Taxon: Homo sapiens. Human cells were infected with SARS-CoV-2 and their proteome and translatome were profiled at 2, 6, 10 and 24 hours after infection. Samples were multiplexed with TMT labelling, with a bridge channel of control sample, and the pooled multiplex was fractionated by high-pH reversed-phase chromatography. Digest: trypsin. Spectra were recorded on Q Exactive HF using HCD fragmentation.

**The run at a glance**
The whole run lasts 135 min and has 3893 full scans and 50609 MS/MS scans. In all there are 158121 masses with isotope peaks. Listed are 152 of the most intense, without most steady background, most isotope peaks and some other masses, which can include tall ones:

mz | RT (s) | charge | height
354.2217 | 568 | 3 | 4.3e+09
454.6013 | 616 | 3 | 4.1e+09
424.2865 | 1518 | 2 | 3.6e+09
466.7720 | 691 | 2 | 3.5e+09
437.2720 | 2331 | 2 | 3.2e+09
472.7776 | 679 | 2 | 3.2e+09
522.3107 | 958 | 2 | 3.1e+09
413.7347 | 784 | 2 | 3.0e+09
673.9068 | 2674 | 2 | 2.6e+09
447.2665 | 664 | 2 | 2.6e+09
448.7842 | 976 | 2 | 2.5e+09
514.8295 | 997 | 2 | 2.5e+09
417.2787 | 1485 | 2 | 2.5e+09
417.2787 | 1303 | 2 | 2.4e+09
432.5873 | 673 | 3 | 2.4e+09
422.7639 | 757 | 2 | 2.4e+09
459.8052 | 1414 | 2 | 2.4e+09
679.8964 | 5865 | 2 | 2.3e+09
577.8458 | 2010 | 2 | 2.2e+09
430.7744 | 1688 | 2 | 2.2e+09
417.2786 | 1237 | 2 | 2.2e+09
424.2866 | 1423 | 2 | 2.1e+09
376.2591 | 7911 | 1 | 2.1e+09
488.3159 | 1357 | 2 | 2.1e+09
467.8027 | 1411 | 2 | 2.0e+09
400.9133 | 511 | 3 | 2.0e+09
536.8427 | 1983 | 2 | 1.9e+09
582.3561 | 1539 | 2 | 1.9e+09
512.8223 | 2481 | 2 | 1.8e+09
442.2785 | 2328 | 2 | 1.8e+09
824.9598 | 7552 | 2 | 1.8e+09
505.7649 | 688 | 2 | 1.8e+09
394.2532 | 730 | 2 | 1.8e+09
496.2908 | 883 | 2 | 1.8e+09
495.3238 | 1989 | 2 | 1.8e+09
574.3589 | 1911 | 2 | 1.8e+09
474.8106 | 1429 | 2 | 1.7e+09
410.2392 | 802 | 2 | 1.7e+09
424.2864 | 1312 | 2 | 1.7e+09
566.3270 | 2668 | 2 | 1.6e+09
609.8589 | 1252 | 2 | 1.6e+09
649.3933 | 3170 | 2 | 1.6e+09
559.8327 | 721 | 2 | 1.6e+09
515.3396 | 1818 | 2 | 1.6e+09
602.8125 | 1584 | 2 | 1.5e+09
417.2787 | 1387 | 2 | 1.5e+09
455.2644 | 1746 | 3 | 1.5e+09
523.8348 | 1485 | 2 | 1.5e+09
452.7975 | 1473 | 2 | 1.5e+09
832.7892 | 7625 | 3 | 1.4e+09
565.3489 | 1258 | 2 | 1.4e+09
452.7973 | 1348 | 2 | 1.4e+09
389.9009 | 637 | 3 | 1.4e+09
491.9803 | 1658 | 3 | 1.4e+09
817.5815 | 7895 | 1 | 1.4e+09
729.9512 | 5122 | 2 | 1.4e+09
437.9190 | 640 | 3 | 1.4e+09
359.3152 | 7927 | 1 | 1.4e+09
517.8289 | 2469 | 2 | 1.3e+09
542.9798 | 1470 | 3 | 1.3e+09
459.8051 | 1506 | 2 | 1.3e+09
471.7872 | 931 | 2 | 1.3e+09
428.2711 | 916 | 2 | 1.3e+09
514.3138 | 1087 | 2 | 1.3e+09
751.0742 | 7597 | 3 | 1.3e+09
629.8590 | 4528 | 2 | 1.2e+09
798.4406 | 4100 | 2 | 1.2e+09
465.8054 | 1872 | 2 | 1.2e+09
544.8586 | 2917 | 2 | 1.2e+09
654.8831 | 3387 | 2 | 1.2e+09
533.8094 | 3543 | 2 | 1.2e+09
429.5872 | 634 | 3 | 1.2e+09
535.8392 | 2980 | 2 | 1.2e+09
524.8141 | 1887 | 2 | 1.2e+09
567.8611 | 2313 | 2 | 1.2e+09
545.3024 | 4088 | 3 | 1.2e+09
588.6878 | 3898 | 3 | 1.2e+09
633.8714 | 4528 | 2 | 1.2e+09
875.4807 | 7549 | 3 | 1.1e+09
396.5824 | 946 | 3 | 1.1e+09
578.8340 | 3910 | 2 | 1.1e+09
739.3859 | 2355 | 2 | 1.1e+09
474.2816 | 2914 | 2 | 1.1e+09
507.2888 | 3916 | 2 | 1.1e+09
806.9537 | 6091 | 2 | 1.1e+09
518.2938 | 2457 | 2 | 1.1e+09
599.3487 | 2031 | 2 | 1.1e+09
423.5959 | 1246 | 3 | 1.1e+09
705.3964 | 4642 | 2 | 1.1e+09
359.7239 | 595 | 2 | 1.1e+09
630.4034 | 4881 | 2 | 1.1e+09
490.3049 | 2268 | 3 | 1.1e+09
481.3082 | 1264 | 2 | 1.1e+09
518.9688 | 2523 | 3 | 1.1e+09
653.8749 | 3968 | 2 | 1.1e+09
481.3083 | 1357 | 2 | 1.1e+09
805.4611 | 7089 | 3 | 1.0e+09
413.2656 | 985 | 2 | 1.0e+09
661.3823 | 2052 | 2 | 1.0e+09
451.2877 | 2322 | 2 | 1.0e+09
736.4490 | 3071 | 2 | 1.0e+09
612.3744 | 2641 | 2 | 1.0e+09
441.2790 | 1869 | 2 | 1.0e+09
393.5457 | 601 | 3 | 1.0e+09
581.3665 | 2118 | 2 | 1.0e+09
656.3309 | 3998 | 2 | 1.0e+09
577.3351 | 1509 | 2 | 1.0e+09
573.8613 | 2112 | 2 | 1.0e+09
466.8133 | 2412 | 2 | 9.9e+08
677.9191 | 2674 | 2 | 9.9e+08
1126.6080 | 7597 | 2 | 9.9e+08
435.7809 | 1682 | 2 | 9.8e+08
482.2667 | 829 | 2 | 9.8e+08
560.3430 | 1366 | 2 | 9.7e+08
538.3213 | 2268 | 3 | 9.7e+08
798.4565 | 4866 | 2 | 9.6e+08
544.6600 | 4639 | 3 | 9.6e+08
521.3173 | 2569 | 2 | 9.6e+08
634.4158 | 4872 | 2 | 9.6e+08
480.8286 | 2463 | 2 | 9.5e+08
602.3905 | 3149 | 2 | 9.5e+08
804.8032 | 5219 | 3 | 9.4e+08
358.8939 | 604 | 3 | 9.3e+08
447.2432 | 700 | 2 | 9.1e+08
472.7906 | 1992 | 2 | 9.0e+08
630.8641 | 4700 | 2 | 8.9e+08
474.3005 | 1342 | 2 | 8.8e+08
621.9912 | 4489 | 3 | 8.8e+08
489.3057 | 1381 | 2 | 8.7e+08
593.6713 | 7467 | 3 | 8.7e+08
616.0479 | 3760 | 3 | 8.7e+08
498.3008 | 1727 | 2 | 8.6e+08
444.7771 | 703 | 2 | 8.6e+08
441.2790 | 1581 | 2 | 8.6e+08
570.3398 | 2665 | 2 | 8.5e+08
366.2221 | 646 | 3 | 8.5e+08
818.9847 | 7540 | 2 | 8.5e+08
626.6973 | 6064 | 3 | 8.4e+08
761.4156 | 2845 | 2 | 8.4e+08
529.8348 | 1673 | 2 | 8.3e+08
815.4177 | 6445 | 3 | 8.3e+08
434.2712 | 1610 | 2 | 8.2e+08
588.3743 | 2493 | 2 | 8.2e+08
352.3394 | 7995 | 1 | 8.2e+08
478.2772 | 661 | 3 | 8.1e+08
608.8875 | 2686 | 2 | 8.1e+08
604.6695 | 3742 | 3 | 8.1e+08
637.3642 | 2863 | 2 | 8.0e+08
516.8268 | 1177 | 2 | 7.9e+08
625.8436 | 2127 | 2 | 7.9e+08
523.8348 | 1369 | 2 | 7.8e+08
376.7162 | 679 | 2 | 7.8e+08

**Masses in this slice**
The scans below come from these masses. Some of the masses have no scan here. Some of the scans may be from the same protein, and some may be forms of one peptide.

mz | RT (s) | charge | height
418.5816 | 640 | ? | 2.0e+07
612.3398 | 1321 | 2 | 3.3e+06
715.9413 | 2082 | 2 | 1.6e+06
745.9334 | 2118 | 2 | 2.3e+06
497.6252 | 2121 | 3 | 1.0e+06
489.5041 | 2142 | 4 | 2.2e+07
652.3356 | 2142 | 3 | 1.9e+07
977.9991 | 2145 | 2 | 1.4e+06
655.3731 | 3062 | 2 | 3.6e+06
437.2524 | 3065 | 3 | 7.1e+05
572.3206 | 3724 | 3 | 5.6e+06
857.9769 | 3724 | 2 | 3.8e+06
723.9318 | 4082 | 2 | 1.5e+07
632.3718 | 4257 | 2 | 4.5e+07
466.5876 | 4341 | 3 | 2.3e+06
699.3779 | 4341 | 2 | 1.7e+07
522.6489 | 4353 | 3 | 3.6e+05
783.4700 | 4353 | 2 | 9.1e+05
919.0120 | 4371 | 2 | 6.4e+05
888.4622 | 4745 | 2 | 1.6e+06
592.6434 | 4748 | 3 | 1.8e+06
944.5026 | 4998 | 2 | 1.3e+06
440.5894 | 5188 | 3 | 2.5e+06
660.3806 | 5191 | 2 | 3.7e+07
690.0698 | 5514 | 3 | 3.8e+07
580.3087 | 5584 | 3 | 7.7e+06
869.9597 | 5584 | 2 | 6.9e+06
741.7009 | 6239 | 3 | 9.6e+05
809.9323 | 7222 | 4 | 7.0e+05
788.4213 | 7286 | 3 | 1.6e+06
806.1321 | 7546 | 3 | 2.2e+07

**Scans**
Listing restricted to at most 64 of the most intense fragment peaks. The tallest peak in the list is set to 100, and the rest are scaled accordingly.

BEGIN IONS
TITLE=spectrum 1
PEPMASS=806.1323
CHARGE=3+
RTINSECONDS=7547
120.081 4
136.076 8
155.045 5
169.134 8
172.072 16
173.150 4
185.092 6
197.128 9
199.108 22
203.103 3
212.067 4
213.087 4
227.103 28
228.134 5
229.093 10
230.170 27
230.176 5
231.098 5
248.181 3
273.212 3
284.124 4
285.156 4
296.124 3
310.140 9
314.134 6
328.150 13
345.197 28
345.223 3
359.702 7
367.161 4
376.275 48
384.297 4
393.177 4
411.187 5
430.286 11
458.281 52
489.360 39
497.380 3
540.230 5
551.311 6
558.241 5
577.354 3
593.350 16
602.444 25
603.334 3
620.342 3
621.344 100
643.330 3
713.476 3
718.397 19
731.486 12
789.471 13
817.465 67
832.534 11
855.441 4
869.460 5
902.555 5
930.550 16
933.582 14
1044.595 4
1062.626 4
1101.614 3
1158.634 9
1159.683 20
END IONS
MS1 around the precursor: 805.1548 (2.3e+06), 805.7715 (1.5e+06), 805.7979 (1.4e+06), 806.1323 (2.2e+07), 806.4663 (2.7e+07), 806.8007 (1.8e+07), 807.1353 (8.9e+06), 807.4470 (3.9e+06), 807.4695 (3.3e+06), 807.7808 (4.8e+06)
Proposed peptides:
1. [+229.1629]-DLYPVINGGVPETTELLK[+229.1629] 99%
From: Aldehyde dehydrogenase, dimeric NADP-preferring (ALDH3A1, P30838)
Annotated peaks: 621.34 b3, 817.47 b5, 458.28 b2, 376.28 y1, 489.36 y2, 227.10 PE internal, 345.20 b1, 230.17 cleaved tag, 602.44 y3, 199.11 PE-CO internal, 1159.68 y8, 718.40 b4, 172.07 NG internal, 593.35 a3, 930.55 b6, 933.58 y6, 789.47 a5, 328.15 PET internal, 731.49 y4, 832.53 y5, 430.29 a2, 229.09 NGG internal, 310.14 PET-H2O internal, 1158.63 b9, 197.13 PV internal, 136.08 Y immonium, 169.13 PV-CO internal, 185.09 TT-H2O internal, 228.13 IN internal, 558.24 PETTE internal, 231.10 ET internal, 902.56 a6, 1062.63 y7, 213.09 ET-H2O internal, 1044.60 b7, 285.16 ING internal, 603.33 b3-H2O, 203.10 TT internal, 1101.61 b8, 713.48 y4-H2O

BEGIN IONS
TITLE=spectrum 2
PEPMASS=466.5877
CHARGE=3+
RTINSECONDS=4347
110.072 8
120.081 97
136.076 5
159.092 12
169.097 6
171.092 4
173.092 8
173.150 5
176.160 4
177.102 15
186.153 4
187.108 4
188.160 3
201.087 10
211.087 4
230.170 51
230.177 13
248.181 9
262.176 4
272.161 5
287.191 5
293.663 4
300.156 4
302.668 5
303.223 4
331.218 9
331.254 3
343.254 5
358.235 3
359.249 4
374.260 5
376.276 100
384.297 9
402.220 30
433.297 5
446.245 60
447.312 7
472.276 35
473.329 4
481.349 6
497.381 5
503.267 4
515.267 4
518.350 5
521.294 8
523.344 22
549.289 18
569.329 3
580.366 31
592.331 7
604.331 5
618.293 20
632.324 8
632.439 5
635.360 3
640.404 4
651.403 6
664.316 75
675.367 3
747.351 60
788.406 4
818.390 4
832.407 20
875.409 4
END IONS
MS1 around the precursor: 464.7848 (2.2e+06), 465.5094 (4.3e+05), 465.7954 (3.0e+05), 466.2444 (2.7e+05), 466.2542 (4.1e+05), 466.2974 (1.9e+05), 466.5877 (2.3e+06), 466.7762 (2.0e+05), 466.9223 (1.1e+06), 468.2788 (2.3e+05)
Proposed peptides:
1. [+229.1629]-TDWDAGFK[+229.1629] 99%
From: Nuclear cap-binding protein subunit 2 (NCBP2, P52298)
Annotated peaks: 376.28 y1, 120.08 F immonium, 747.35 b4, 446.25 b2, 230.17 cleaved tag, 580.37 y3, 523.34 y2, 159.09 W immonium, 331.22 b1, 632.32 b3, 651.40 y4, 604.33 a3, 359.25 y1-NH3, 262.18 y2²⁺, 303.22 a1, 818.39 b5, 875.41 b6

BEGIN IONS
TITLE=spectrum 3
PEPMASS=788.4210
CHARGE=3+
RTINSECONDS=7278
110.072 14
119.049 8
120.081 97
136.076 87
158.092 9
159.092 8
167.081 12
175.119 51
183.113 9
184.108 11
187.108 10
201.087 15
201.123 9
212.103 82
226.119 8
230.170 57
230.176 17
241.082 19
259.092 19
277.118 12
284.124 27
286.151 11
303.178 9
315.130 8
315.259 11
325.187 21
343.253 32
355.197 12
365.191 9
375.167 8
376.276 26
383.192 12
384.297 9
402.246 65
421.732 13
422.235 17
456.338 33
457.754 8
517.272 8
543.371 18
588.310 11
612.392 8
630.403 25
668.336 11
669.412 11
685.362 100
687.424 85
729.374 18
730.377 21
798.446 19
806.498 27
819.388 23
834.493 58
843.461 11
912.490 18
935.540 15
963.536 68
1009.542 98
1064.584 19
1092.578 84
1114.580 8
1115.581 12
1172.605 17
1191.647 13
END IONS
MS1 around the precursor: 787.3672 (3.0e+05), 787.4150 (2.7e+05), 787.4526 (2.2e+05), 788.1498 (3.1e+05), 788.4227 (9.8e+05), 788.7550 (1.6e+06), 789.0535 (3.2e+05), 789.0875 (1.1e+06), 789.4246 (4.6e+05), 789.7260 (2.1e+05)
Proposed peptides:
1. [+229.1629]-LLSSGFEEVYPNLPADVQR 99%
From: Ran-binding protein 6 (RANBP6, O60518)
Annotated peaks: 685.36 y6, 1009.54 y9, 120.08 F immonium, 136.08 Y immonium, 687.42 b5, 1092.58 b8, 212.10 PN internal, 963.54 b7, 402.25 y3, 834.49 b6, 230.17 cleaved tag, 175.12 y1, 456.34 b2, 343.25 b1, 284.12 PAD internal, 806.50 a6, 630.40 b4, 325.19 PNL internal, 259.09 EE internal, 241.08 EE-H2O internal, 1064.58 a8, 798.45 y7, 543.37 b3, 912.49 y8, 1172.61 y10, 935.54 a7, 1191.65 b9, 277.12 FE internal, 383.19 PADV internal, 669.41 b5-H2O, 668.34 y6-NH3, 315.26 a1, 184.11 PN-CO internal, 286.15 y2-NH3, 588.31 y5, 303.18 y2, 158.09 y1-NH3, 201.12 LS internal, 183.11 LS-H2O internal, 612.39 b4-H2O, 375.17 YPN internal, 517.27 y4

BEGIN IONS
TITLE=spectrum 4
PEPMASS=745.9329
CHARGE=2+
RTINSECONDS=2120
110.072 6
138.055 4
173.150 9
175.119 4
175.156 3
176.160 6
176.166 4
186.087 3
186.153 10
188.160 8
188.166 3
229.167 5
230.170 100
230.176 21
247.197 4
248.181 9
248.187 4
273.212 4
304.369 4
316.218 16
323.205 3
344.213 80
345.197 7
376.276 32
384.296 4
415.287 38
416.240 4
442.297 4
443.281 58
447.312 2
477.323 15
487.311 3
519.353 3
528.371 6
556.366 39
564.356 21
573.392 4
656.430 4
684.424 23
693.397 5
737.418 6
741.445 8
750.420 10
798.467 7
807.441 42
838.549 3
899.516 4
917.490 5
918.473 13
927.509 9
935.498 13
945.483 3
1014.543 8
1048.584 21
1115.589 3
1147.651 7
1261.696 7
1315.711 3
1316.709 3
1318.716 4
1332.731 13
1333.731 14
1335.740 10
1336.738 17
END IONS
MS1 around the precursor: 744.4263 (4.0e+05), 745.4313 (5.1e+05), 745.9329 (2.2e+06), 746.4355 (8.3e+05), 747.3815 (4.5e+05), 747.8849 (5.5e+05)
Proposed peptides:
1. [+229.1629]-NVLQGGESTK[+229.1629] 99%
From: A-kinase anchor protein 13 (AKAP13, Q12802)
Annotated peaks: 230.17 cleaved tag, 344.21 b1, 443.28 b2, 807.44 y6, 556.37 b3, 415.29 a2, 376.28 y1, 684.42 b4, 564.36 y3, 1048.58 y8, 316.22 a1, 477.32 y2, 935.50 y7, 918.47 y7-NH3, 750.42 y5, 927.51 b7, 741.45 b5, 1014.54 b8, 798.47 b6, 1147.65 y9, 737.42 prec-NH3²⁺, 528.37 a3, 917.49 y7-H2O, 693.40 y4, 656.43 a4, 899.52 a7, 1115.59 b9, 186.09 QG internal

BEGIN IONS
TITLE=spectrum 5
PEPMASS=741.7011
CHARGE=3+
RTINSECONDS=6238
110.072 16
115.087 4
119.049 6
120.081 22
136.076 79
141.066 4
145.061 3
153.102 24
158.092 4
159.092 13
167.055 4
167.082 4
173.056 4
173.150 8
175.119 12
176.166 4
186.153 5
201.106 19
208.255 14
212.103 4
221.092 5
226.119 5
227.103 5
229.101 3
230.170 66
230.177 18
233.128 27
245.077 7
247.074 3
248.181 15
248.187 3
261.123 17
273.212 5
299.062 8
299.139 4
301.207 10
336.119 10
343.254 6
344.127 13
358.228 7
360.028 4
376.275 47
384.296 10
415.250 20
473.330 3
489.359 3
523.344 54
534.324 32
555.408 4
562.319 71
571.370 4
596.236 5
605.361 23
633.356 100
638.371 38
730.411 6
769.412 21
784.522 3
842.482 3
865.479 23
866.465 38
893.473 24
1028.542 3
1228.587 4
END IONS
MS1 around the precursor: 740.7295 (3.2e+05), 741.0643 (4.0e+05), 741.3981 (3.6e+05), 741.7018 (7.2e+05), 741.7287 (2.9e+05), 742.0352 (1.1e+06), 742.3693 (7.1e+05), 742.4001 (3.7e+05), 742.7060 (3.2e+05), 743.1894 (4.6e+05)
Proposed peptides:
1. [+229.1629]-AGGFAPYYGDEPMDFK[+229.1629] 99%
From: Collagen alpha-1(III) chain (COL3A1, P02461)
Annotated peaks: 633.36 b5, 136.08 Y immonium, 562.32 b4, 230.17 cleaved tag, 523.34 y2, 376.28 y1, 638.37 y3, 866.47 y5, 534.32 a4, 233.13 PY-CO internal, 893.47 b7, 605.36 a5, 865.48 a7, 120.08 F immonium, 769.41 y4, 415.25 b3, 201.11 PM-CO internal, 261.12 PY internal, 344.13 PMD internal, 301.21 b1, 336.12 YGD internal, 358.23 b2, 245.08 DE internal, 730.41 b6, 273.21 a1, 596.24 PYYGD internal, 227.10 EP internal, 221.09 YG internal, 173.06 GD internal, 1228.59 b10, 229.10 PM internal, 247.07 MD internal, 145.06 GD-CO internal

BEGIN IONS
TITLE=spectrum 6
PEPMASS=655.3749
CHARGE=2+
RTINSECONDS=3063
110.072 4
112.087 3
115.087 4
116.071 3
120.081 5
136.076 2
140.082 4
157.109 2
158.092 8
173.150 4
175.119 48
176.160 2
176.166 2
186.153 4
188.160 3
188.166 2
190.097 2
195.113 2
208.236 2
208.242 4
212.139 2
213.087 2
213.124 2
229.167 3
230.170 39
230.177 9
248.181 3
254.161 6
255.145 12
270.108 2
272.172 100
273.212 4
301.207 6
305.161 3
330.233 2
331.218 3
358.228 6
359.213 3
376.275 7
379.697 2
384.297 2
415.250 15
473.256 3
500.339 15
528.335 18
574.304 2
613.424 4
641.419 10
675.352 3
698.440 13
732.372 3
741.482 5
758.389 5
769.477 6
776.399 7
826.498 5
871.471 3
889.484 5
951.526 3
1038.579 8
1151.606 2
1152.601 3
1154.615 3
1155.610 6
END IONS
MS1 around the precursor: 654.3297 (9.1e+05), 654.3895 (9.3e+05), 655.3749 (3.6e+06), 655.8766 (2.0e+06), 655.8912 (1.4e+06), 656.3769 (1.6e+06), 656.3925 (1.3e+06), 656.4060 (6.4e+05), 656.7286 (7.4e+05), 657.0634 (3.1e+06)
Proposed peptides:
1. [+229.1629]-ENTTTIVFR 90%
From: Kinetochore-associated protein 1 (KNTC1, P50748)
Annotated peaks: 175.12 y1, 230.17 cleaved tag, 158.09 y1-NH3, 776.40 b5, 120.08 F immonium, 758.39 b5-H2O, 889.48 b6, 112.09 R-NH3 immonium, 675.35 b4, 951.53 y8, 331.22 a1, 359.21 b1, 305.16 y2-NH3, 473.26 b2, 871.47 b6-H2O, 574.30 b3, 157.11 y1-H2O
Probable second peptide in the scan: [+229.1629]-AGGLLGAGPDPR, 2+, precursor 655.37. Ions: 272.17 y2, 358.23 b2, 415.25 b3, 528.34 b4, 641.42 b5, 698.44 b6, 769.48 b7, 826.50 b8, 1038.58 b10

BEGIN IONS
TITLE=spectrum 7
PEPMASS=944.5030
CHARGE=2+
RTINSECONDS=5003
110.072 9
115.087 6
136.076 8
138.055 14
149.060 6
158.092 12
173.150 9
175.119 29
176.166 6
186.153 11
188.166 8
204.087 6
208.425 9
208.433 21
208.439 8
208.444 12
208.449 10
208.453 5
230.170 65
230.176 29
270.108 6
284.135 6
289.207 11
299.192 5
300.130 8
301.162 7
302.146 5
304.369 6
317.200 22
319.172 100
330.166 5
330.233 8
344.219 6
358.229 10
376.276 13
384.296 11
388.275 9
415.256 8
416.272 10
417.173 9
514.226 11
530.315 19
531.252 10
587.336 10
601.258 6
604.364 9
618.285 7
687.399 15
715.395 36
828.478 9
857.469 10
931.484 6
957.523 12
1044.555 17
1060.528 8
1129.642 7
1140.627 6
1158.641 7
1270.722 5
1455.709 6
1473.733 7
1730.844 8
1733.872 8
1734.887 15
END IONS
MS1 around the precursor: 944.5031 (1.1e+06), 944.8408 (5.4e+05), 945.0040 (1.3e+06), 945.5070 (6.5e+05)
Proposed peptides:
1. [+229.1629]-SVNGQIESLISPDGSR 99%
From: Collagen alpha-1(III) chain (COL3A1, P02461)
Annotated peaks: 319.17 y3, 230.17 cleaved tag, 715.40 b5, 175.12 y1, 317.20 b1, 530.32 b3, 1044.56 b8, 687.40 a5, 957.52 b7, 158.09 y1-NH3, 289.21 a1, 514.23 y5-NH3, 416.27 b2, 531.25 y5, 587.34 b4, 828.48 b6, 388.28 a2, 417.17 y4-NH3, 300.13 NGQ internal, 1060.53 y10, 301.16 y3-H2O, 618.29 y6, 931.48 y9, 1455.71 y14-NH3, 601.26 y6-NH3, 270.11 PDG internal, 330.17 IES internal, 1270.72 b10, 302.15 y3-NH3

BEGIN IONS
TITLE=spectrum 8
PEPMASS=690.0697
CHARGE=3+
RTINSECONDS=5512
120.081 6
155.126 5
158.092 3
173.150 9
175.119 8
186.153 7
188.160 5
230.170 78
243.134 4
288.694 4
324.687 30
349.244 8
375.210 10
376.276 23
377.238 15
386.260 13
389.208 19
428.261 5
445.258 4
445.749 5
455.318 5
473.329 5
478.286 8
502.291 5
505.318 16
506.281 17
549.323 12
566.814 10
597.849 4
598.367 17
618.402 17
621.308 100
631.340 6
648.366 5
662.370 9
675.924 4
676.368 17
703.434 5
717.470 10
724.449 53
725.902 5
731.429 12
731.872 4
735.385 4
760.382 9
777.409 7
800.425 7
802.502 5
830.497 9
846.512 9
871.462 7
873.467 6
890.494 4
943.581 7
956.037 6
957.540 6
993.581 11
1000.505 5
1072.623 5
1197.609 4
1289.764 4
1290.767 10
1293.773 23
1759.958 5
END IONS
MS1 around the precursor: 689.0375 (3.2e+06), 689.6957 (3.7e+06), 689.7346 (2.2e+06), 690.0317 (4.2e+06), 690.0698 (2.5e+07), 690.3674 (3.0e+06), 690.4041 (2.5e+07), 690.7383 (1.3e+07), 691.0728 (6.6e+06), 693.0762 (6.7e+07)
Proposed peptides:
1. [+229.1629]-FEDPK[+229.1629]FEVIEK[+229.1629] 99%
From: ATP synthase peripheral stalk subunit F6, mitochondrial (ATP5PF, P18859)
Annotated peaks: 621.31 b3, 230.17 cleaved tag, 724.45 y8²⁺, 376.28 y1, 676.37 b7²⁺, 506.28 b2, 618.40 y3, 505.32 y2, 377.24 b1, 731.43 PK[+229.1629]FE internal, 993.58 y6, 717.47 y4, 846.51 y5, 830.50 PK[+229.1629]FEV internal, 349.24 a1, 478.29 a2, 943.58 PK[+229.1629]FEVI internal, 120.08 F immonium, 725.90 b8²⁺, 455.32 PK[+229.1629] internal, 243.13 IE internal, 675.92 y7²⁺

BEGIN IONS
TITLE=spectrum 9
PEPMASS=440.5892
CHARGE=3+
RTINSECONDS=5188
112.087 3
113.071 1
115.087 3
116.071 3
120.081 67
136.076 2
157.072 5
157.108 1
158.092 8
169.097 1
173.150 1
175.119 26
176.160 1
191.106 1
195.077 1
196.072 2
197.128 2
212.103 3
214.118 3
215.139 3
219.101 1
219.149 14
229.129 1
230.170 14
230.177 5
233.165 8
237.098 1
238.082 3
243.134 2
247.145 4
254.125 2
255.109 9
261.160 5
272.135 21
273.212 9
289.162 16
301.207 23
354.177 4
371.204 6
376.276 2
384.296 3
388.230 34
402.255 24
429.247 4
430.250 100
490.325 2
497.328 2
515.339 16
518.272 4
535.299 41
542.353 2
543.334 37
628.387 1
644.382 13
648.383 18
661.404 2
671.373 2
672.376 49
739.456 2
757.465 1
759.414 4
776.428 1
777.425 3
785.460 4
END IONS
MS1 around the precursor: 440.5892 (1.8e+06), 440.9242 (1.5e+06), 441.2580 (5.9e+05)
Proposed peptides:
1. [+229.1629]-AEIELFVNR 99%
From: Transmembrane 9 superfamily member 2 (TM9SF2, Q99805)
Annotated peaks: 430.25 b2, 120.08 F immonium, 672.38 b4, 535.30 y4, 543.33 b3, 388.23 y3, 175.12 y1, 402.26 a2, 301.21 b1, 272.14 y2-NH3, 648.38 y5, 515.34 a3, 289.16 y2, 230.17 cleaved tag, 219.15 FV-CO internal, 644.38 a4, 273.21 a1, 233.17 LF-CO internal, 158.09 y1-NH3, 371.20 y3-NH3, 261.16 LF internal, 518.27 y4-NH3, 785.46 b5, 759.41 y6-H2O, 247.15 FV internal, 112.09 R-NH3 immonium, 214.12 VN internal, 777.43 y6, 215.14 EI-CO internal, 243.13 EI internal, 157.11 y1-H2O, 757.47 a5

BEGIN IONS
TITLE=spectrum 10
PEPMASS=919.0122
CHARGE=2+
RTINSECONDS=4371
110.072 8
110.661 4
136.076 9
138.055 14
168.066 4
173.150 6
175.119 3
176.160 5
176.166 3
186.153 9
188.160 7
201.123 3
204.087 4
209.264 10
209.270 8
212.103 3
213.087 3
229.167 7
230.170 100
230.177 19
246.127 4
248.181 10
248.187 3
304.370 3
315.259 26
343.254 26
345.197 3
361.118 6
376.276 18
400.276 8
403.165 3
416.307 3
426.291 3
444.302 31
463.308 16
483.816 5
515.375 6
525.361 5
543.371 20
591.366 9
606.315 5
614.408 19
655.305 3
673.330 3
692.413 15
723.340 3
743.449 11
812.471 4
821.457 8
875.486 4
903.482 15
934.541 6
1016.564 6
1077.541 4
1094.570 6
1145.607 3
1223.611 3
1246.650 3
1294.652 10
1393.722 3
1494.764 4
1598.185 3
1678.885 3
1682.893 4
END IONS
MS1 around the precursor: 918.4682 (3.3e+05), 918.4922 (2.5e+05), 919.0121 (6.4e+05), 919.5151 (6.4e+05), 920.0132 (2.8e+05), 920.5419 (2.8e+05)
Proposed peptides:
1. [+229.1629]-ITVAEC[+57.0215]IETQSK[+229.1629] 99%
From: MYND-type zinc finger-containing chromatin reader ZMYND8 (ZMYND8, Q9ULU4)
Annotated peaks: 230.17 cleaved tag, 444.30 b2, 315.26 a1, 343.25 b1, 543.37 b3, 614.41 b4, 376.28 y1, 463.31 y2, 692.41 y4, 903.48 b6, 743.45 b5, 1294.65 y9, 591.37 y3, 821.46 y5, 361.12 AEC[+57.0215] internal, 1094.57 y7, 934.54 y6, 1016.56 b7, 515.38 a3, 525.36 b3-H2O, 875.49 a6, 1077.54 y7-NH3, 1494.76 y11, 426.29 b2-H2O, 1393.72 y10, 1145.61 b8, 201.12 TV internal, 1223.61 y8, 403.17 EC[+57.0215]I internal, 1246.65 b9, 416.31 a2

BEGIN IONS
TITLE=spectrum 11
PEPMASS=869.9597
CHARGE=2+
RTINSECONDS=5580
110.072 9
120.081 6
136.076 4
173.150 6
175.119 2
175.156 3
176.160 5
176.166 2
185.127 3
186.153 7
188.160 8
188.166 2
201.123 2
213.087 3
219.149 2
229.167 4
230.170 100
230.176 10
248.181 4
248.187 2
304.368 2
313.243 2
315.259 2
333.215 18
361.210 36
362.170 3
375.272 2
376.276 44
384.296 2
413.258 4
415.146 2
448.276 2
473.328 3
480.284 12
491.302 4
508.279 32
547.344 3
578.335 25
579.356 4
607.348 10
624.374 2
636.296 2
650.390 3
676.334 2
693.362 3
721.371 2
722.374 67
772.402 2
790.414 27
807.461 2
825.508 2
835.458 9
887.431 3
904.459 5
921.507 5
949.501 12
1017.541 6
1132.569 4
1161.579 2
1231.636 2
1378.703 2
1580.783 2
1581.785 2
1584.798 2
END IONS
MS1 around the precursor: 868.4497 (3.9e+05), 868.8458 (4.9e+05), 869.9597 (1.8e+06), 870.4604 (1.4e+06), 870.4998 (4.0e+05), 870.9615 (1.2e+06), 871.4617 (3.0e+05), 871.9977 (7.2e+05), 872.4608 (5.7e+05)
Proposed peptides:
1. [+229.1629]-MFVDLNPDSDK[+229.1629] 99%
From: Guanine nucleotide-binding protein subunit alpha-11 (GNA11, P29992) (or a close relative)
Annotated peaks: 230.17 cleaved tag, 722.37 b4, 376.28 y1, 361.21 b1, 508.28 b2, 790.41 y5, 578.34 y3, 333.22 a1, 480.28 a2, 949.50 b6, 607.35 b3, 835.46 b5, 120.08 F immonium, 1017.54 y7, 904.46 y6, 921.51 a6, 491.30 y2, 1132.57 y8, 579.36 a3, 362.17 FVD internal, 887.43 y6-NH3, 693.36 y4, 213.09 PD internal, 807.46 a5, 1161.58 b8, 772.40 y5-H2O, 415.15 PDSD internal, 1231.64 y9, 1378.70 y10, 676.33 y4-NH3

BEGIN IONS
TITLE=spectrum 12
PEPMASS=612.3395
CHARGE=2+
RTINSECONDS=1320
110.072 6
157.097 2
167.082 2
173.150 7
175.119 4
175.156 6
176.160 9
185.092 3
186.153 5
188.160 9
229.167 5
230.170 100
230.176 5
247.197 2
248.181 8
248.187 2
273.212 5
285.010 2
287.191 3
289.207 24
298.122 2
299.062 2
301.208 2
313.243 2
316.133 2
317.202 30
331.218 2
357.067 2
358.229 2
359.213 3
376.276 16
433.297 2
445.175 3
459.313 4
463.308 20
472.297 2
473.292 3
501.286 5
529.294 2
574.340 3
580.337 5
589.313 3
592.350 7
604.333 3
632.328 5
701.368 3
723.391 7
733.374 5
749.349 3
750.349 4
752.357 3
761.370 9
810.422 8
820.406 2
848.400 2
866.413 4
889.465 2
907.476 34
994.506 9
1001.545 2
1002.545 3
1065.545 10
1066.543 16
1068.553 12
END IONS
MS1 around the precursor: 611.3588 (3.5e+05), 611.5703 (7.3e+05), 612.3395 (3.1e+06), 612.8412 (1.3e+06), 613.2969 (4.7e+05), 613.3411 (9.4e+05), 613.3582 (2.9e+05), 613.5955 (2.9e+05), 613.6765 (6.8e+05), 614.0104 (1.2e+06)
Proposed peptides:
1. [+229.1629]-SPSMESK[+229.1629] 99%
From: Kinetochore-associated protein 1 (KNTC1, P50748)
Annotated peaks: 230.17 cleaved tag, 907.48 y6, 317.20 b1, 289.21 a1, 463.31 y2, 376.28 y1, 761.37 b5, 810.42 y5, 592.35 y3, 723.39 y4, 632.33 b4, 733.37 a5, 501.29 b3, 604.33 a4, 574.34 y3-H2O, 445.18 PSME internal, 473.29 a3, 298.12 PSM-H2O internal, 848.40 b6, 889.47 y6-H2O, 316.13 PSM internal, 820.41 a6

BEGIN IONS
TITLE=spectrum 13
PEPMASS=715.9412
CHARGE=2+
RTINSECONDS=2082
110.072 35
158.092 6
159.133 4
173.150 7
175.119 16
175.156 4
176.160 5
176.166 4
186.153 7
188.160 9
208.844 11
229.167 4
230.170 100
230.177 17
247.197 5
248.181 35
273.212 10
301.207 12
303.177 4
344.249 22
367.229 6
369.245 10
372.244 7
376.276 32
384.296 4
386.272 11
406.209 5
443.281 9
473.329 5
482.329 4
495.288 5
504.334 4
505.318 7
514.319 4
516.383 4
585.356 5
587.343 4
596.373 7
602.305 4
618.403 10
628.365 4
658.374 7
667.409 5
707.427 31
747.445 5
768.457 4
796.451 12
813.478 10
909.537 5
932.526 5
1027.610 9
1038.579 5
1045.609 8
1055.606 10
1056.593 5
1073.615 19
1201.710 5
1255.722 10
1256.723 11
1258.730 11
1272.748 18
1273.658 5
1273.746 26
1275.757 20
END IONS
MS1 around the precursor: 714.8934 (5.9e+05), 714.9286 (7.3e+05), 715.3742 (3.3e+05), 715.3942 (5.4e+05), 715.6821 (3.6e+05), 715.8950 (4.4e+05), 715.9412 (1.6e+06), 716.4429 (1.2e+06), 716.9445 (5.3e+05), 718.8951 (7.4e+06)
Proposed peptides:
1. [+229.1629]-RINAEIEK[+229.1629] 99%
From: Guanine nucleotide-binding protein subunit alpha-11 (GNA11, P29992)
Annotated peaks: 230.17 cleaved tag, 376.28 y1, 707.43 prec-NH3²⁺, 796.45 b5-NH3, 386.27 b1, 618.40 y3, 813.48 b5, 1055.61 b7, 1027.61 a7, 1045.61 y7, 596.37 b3-NH3, 505.32 y2, 667.41 b4-NH3, 932.53 y6, 909.54 b6-NH3, 1038.58 b7-NH3, 747.45 y4, 482.33 b2-NH3

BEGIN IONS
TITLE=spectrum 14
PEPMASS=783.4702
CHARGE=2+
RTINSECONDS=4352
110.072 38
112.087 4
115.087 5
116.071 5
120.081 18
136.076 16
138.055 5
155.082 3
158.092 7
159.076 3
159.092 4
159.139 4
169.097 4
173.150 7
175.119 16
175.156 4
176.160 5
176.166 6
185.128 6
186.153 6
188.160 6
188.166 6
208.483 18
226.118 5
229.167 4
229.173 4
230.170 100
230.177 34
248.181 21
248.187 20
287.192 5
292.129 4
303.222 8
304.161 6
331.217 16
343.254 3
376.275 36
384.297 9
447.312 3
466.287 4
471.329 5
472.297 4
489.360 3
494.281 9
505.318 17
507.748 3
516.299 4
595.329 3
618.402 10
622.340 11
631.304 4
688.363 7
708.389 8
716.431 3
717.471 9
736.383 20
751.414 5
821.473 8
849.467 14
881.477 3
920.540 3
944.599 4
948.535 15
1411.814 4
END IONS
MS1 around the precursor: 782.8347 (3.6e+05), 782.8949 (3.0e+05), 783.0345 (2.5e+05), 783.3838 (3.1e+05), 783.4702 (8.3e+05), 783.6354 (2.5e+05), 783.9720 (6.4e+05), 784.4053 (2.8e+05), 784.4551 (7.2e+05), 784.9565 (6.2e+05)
Proposed peptides:
1. [+229.1629]-TYQNLVIEK[+229.1629] 99%
From: Kinetochore-associated protein 1 (KNTC1, P50748)
Annotated peaks: 230.17 cleaved tag, 376.28 y1, 736.38 b4, 505.32 y2, 136.08 Y immonium, 331.22 b1, 948.54 b6, 849.47 b5, 622.34 b3, 618.40 y3, 494.28 b2, 717.47 y4, 303.22 a1, 708.39 a4, 821.47 a5, 466.29 a2, 944.60 y6, 920.54 a6

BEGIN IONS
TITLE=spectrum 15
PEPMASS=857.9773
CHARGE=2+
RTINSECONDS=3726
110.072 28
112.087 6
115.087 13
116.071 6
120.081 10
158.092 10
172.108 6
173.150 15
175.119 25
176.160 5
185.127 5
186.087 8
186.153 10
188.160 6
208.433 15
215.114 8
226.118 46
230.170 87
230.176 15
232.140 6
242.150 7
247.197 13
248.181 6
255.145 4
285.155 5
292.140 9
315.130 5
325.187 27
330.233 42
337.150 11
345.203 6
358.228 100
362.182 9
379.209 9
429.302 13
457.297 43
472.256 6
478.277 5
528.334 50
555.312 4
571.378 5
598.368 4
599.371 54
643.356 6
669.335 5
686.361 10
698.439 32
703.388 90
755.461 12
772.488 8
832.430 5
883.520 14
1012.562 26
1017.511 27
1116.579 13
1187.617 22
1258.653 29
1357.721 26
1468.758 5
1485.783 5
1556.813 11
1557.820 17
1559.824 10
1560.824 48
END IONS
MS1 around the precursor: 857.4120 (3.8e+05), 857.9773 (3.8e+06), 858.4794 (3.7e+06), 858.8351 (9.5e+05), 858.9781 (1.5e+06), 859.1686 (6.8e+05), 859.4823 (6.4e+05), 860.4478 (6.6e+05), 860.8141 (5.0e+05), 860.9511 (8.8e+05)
Proposed peptides:
1. [+229.1629]-QVAAVGQEPQVFGR 99%
From: Antigen peptide transporter 1 (TAP1, Q03518)
Annotated peaks: 358.23 b1, 703.39 y6, 230.17 cleaved tag, 599.37 b4, 528.33 b3, 226.12 PQ internal, 457.30 b2, 330.23 a1, 698.44 b5, 1258.65 y12, 1017.51 y9, 325.19 PQV internal, 1357.72 y13, 1012.56 b8, 175.12 y1, 1187.62 y11, 883.52 b7, 1116.58 y10, 429.30 a2, 755.46 b6, 686.36 y6-NH3, 158.09 y1-NH3, 120.08 F immonium, 379.21 y3, 362.18 y3-NH3, 186.09 GQ internal, 215.11 y2-NH3, 242.15 VAA internal, 232.14 y2, 112.09 R-NH3 immonium, 472.26 PQVF internal, 571.38 a4, 832.43 y7, 478.28 y4, 315.13 GQE internal, 285.16 VGQ internal

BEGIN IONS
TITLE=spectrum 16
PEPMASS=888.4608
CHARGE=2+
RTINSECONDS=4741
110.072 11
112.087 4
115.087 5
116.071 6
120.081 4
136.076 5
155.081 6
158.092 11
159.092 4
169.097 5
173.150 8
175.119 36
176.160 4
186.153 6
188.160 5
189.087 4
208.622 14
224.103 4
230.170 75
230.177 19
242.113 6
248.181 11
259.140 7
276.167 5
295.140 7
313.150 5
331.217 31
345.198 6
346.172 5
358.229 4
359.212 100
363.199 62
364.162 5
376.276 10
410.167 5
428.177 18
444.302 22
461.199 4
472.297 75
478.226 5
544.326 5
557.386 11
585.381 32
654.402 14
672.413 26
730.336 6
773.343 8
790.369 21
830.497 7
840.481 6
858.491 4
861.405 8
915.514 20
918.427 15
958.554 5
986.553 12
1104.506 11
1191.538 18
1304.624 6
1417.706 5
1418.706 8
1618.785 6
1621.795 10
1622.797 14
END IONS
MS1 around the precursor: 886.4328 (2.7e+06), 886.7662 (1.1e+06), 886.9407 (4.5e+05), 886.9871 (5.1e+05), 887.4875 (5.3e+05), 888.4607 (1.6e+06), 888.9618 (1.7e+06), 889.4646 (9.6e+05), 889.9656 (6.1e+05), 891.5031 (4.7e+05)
Proposed peptides:
1. [+229.1629]-ELISWGAPGSADSTR 99%
From: Antigen peptide transporter 1 (TAP1, Q03518)
Annotated peaks: 359.21 b1, 230.17 cleaved tag, 472.30 b2, 363.20 y3, 175.12 y1, 585.38 b3, 331.22 a1, 672.41 b4, 444.30 a2, 790.37 y8, 915.51 b6, 1191.54 y12, 428.18 PGSAD internal, 918.43 y10, 654.40 b4-H2O, 986.55 b7, 158.09 y1-NH3, 557.39 a3, 1104.51 y11, 1418.71 y14 M+1, 861.41 y9, 773.34 y8-NH3, 830.50 a5, 259.14 y2-NH3, 1304.62 y13, 155.08 PG internal, 242.11 PGS internal, 840.48 b5-H2O, 1417.71 y14, 313.15 APGS internal, 958.55 a7, 478.23 y4, 169.10 AP internal, 276.17 y2, 346.17 y3-NH3, 112.09 R-NH3 immonium, 224.10 PGS-H2O internal, 159.09 W immonium, 461.20 y4-NH3, 858.49 b5, 189.09 ST internal

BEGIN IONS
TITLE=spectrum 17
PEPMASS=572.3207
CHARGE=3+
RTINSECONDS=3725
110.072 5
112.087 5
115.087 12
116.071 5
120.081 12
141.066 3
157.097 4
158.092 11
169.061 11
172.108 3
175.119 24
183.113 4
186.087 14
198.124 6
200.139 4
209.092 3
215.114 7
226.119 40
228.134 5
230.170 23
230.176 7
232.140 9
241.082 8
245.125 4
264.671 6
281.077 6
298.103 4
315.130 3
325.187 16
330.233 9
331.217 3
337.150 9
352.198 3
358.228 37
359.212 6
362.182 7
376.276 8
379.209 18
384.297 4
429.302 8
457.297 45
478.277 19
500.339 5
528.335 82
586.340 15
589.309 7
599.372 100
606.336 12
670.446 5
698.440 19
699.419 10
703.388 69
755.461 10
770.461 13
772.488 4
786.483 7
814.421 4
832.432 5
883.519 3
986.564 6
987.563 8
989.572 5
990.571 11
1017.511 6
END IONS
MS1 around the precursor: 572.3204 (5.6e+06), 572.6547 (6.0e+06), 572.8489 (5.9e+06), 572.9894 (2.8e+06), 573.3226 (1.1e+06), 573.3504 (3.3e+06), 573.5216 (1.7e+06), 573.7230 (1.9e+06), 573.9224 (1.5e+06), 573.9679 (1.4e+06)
The same neutral mass as scan 15, in a different charge state and at about the same time. Shared peaks include that scan's b7, y1, y2, y3, y4, y6, y7 and y9.
Proposed peptides:
1. [+229.1629]-QVAAVGQEPQVFGR 99%
From: Antigen peptide transporter 1 (TAP1, Q03518)
Annotated peaks: 599.37 b4, 528.34 b3, 703.39 y6, 457.30 b2, 226.12 PQ internal, 358.23 b1, 175.12 y1, 230.17 cleaved tag, 478.28 y4, 698.44 b5, 379.21 y3, 325.19 PQV internal, 186.09 GQ internal, 606.34 y5, 120.08 F immonium, 158.09 y1-NH3, 755.46 b6, 232.14 y2, 330.23 a1, 429.30 a2, 589.31 y5-NH3, 215.11 y2-NH3, 362.18 y3-NH3, 1017.51 y9, 198.12 PQ-CO internal, 832.43 y7, 500.34 a3, 112.09 R-NH3 immonium, 228.13 QV internal, 670.45 a5, 157.10 VG internal, 814.42 y7-H2O, 200.14 QV-CO internal, 315.13 GQE internal, 352.20 y6²⁺, 883.52 b7

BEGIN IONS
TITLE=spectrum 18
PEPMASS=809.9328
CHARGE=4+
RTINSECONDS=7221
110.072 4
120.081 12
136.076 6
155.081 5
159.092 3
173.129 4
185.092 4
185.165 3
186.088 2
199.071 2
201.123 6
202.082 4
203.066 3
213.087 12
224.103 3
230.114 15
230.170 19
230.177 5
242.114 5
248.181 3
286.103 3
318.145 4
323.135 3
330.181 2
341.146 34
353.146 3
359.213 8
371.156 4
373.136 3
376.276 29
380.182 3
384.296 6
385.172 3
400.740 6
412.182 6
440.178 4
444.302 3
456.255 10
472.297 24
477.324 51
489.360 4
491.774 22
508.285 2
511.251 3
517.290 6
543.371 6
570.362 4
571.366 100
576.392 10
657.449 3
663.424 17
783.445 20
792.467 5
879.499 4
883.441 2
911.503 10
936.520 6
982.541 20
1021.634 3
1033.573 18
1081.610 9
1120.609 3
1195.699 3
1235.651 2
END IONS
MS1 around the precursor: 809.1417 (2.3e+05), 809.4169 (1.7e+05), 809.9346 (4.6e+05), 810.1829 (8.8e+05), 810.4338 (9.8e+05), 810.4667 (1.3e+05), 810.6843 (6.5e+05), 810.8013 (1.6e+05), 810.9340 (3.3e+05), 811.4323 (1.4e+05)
Proposed peptides:
1. [+229.1629]-ELVPDQAVISDSTFSLANSPGSESVTK[+229.1629] 99%
From: A-kinase anchor protein 13 (AKAP13, Q12802)
Annotated peaks: 571.37 b3, 477.32 y2, 341.15 PDQ internal, 376.28 y1, 472.30 b2, 982.54 b7, 783.45 b5, 230.17 cleaved tag, 1033.57 y8, 663.42 y4, 120.08 F immonium, 213.09 PD internal, 576.39 y3, 911.50 b6, 1081.61 b8, 359.21 b1, 412.18 PDQA internal, 543.37 a3, 517.29 y8²⁺, 936.52 y7, 201.12 IS internal, 792.47 y5, 242.11 SPG internal, 155.08 PG internal, 879.50 y6, 173.13 IS-CO internal, 371.16 PGSE internal, 185.09 SP internal, 202.08 NS internal, 224.10 SPG-H2O internal, 1120.61 y9, 203.07 SD internal, 444.30 a2, 511.25 PDQAV internal, 186.09 AN internal, 508.29 y8-H2O²⁺

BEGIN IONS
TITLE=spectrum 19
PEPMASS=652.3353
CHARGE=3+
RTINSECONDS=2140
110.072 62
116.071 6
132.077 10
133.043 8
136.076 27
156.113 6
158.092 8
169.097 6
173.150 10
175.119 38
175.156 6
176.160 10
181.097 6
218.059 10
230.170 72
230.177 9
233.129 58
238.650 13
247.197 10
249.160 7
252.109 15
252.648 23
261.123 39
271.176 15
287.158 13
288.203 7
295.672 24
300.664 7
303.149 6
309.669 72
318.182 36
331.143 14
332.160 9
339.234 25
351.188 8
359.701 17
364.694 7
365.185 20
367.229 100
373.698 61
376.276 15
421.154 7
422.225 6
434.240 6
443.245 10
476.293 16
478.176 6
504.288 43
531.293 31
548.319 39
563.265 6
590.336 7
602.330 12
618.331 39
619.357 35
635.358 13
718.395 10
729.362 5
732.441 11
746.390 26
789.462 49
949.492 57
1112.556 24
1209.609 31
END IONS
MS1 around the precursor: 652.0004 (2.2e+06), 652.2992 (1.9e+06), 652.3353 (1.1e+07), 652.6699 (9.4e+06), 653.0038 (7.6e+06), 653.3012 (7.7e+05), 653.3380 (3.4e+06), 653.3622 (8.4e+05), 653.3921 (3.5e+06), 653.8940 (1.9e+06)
Proposed peptides:
1. [+229.1629]-HHNQPYC[+57.0215]GIAPYIR 99%
From: U1 small nuclear ribonucleoprotein 70 kDa (SNRNP70, P08621)
Annotated peaks: 367.23 b1, 230.17 cleaved tag, 309.67 b3²⁺, 110.07 H immonium, 373.70 b4²⁺, 233.13 PY-CO internal, 949.49 y8, 789.46 y7, 504.29 b2, 618.33 b3, 261.12 PY internal, 548.32 y4, 175.12 y1, 619.36 y5, 531.29 y4-NH3, 1209.61 y10, 136.08 Y immonium, 746.39 b4, 339.23 a1, 1112.56 y9, 252.65 b2²⁺, 365.19 b4-NH3²⁺, 476.29 a2, 271.18 y2-NH3, 252.11 HN internal, 331.14 C[+57.0215]GI internal, 602.33 y5-NH3, 732.44 y6, 218.06 C[+57.0215]G internal, 718.40 a4, 332.16 APY internal, 133.04 C(cam) immonium, 158.09 y1-NH3, 421.15 PYC[+57.0215] internal, 300.66 b3-H2O²⁺, 288.20 y2, 590.34 a3, 364.69 b4-H2O²⁺, 478.18 PYC[+57.0215]G internal, 434.24 y3-NH3, 422.23 b5²⁺, 169.10 AP internal, 729.36 b4-NH3

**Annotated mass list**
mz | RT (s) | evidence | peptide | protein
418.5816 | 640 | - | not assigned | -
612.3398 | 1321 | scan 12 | [+229.1629]-SPSMESK[+229.1629] | KNTC1
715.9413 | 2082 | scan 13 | [+229.1629]-RINAEIEK[+229.1629] | GNA11
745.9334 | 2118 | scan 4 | [+229.1629]-NVLQGGESTK[+229.1629] | AKAP13
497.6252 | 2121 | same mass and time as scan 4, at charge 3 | [+229.1629]-NVLQGGESTK[+229.1629] | AKAP13
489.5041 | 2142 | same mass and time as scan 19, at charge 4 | [+229.1629]-HHNQPYC[+57.0215]GIAPYIR | SNRNP70
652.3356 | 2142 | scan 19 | [+229.1629]-HHNQPYC[+57.0215]GIAPYIR | SNRNP70
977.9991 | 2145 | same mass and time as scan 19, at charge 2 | [+229.1629]-HHNQPYC[+57.0215]GIAPYIR | SNRNP70
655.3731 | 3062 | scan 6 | [+229.1629]-ENTTTIVFR | KNTC1
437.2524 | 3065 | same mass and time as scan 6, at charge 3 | [+229.1629]-ENTTTIVFR | KNTC1
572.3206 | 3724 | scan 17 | [+229.1629]-QVAAVGQEPQVFGR | TAP1
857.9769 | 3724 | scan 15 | [+229.1629]-QVAAVGQEPQVFGR | TAP1
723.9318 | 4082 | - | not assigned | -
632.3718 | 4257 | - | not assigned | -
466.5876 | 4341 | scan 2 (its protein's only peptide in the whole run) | [+229.1629]-TDWDAGFK[+229.1629] | NCBP2 (rests on one peptide)
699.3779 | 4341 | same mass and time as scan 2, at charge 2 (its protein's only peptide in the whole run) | [+229.1629]-TDWDAGFK[+229.1629] | NCBP2 (rests on one peptide)
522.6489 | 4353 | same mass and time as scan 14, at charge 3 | [+229.1629]-TYQNLVIEK[+229.1629] | KNTC1
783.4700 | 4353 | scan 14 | [+229.1629]-TYQNLVIEK[+229.1629] | KNTC1
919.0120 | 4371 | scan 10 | [+229.1629]-ITVAEC[+57.0215]IETQSK[+229.1629] | ZMYND8
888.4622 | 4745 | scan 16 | [+229.1629]-ELISWGAPGSADSTR | TAP1
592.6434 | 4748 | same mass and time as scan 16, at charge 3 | [+229.1629]-ELISWGAPGSADSTR | TAP1
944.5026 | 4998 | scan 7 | [+229.1629]-SVNGQIESLISPDGSR | COL3A1
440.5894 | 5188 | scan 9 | [+229.1629]-AEIELFVNR | TM9SF2
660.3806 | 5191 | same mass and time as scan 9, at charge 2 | [+229.1629]-AEIELFVNR | TM9SF2
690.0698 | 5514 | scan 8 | [+229.1629]-FEDPK[+229.1629]FEVIEK[+229.1629] | ATP5PF
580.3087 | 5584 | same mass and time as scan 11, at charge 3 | [+229.1629]-MFVDLNPDSDK[+229.1629] | GNA11 (or a close relative)
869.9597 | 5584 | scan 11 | [+229.1629]-MFVDLNPDSDK[+229.1629] | GNA11 (or a close relative)
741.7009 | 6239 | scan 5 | [+229.1629]-AGGFAPYYGDEPMDFK[+229.1629] | COL3A1
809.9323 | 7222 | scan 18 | [+229.1629]-ELVPDQAVISDSTFSLANSPGSESVTK[+229.1629] | AKAP13
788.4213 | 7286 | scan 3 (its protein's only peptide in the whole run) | [+229.1629]-LLSSGFEEVYPNLPADVQR | RANBP6 (rests on one peptide)
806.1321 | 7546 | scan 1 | [+229.1629]-DLYPVINGGVPETTELLK[+229.1629] | ALDH3A1

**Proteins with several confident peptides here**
- Scans 4 and 18: 2 peptides of A-kinase anchor protein 13 (AKAP13, Q12802). These scans cover residues 496-505 and 772-798 of its 2813 residues.
- Scans 5 and 7: 2 peptides of Collagen alpha-1(III) chain (COL3A1, P02461). These scans cover residues 1213-1228 and 1240-1255 of its 1466 residues.
- Scans 6, 12 and 14: 3 peptides of Kinetochore-associated protein 1 (KNTC1, P50748). These scans cover residues 135-143, 714-722 and 1045-1051 of its 2209 residues.
- Scans 11 and 13: 2 peptides of Guanine nucleotide-binding protein subunit alpha-11 (GNA11, P29992). These scans cover residues 20-27 and 312-322 of its 359 residues. 1 of the peptides could also come from a close relative.
- Scans 15, 16 and 17: 2 peptides of Antigen peptide transporter 1 (TAP1, Q03518). These scans cover residues 115-129 and 580-593 of its 748 residues.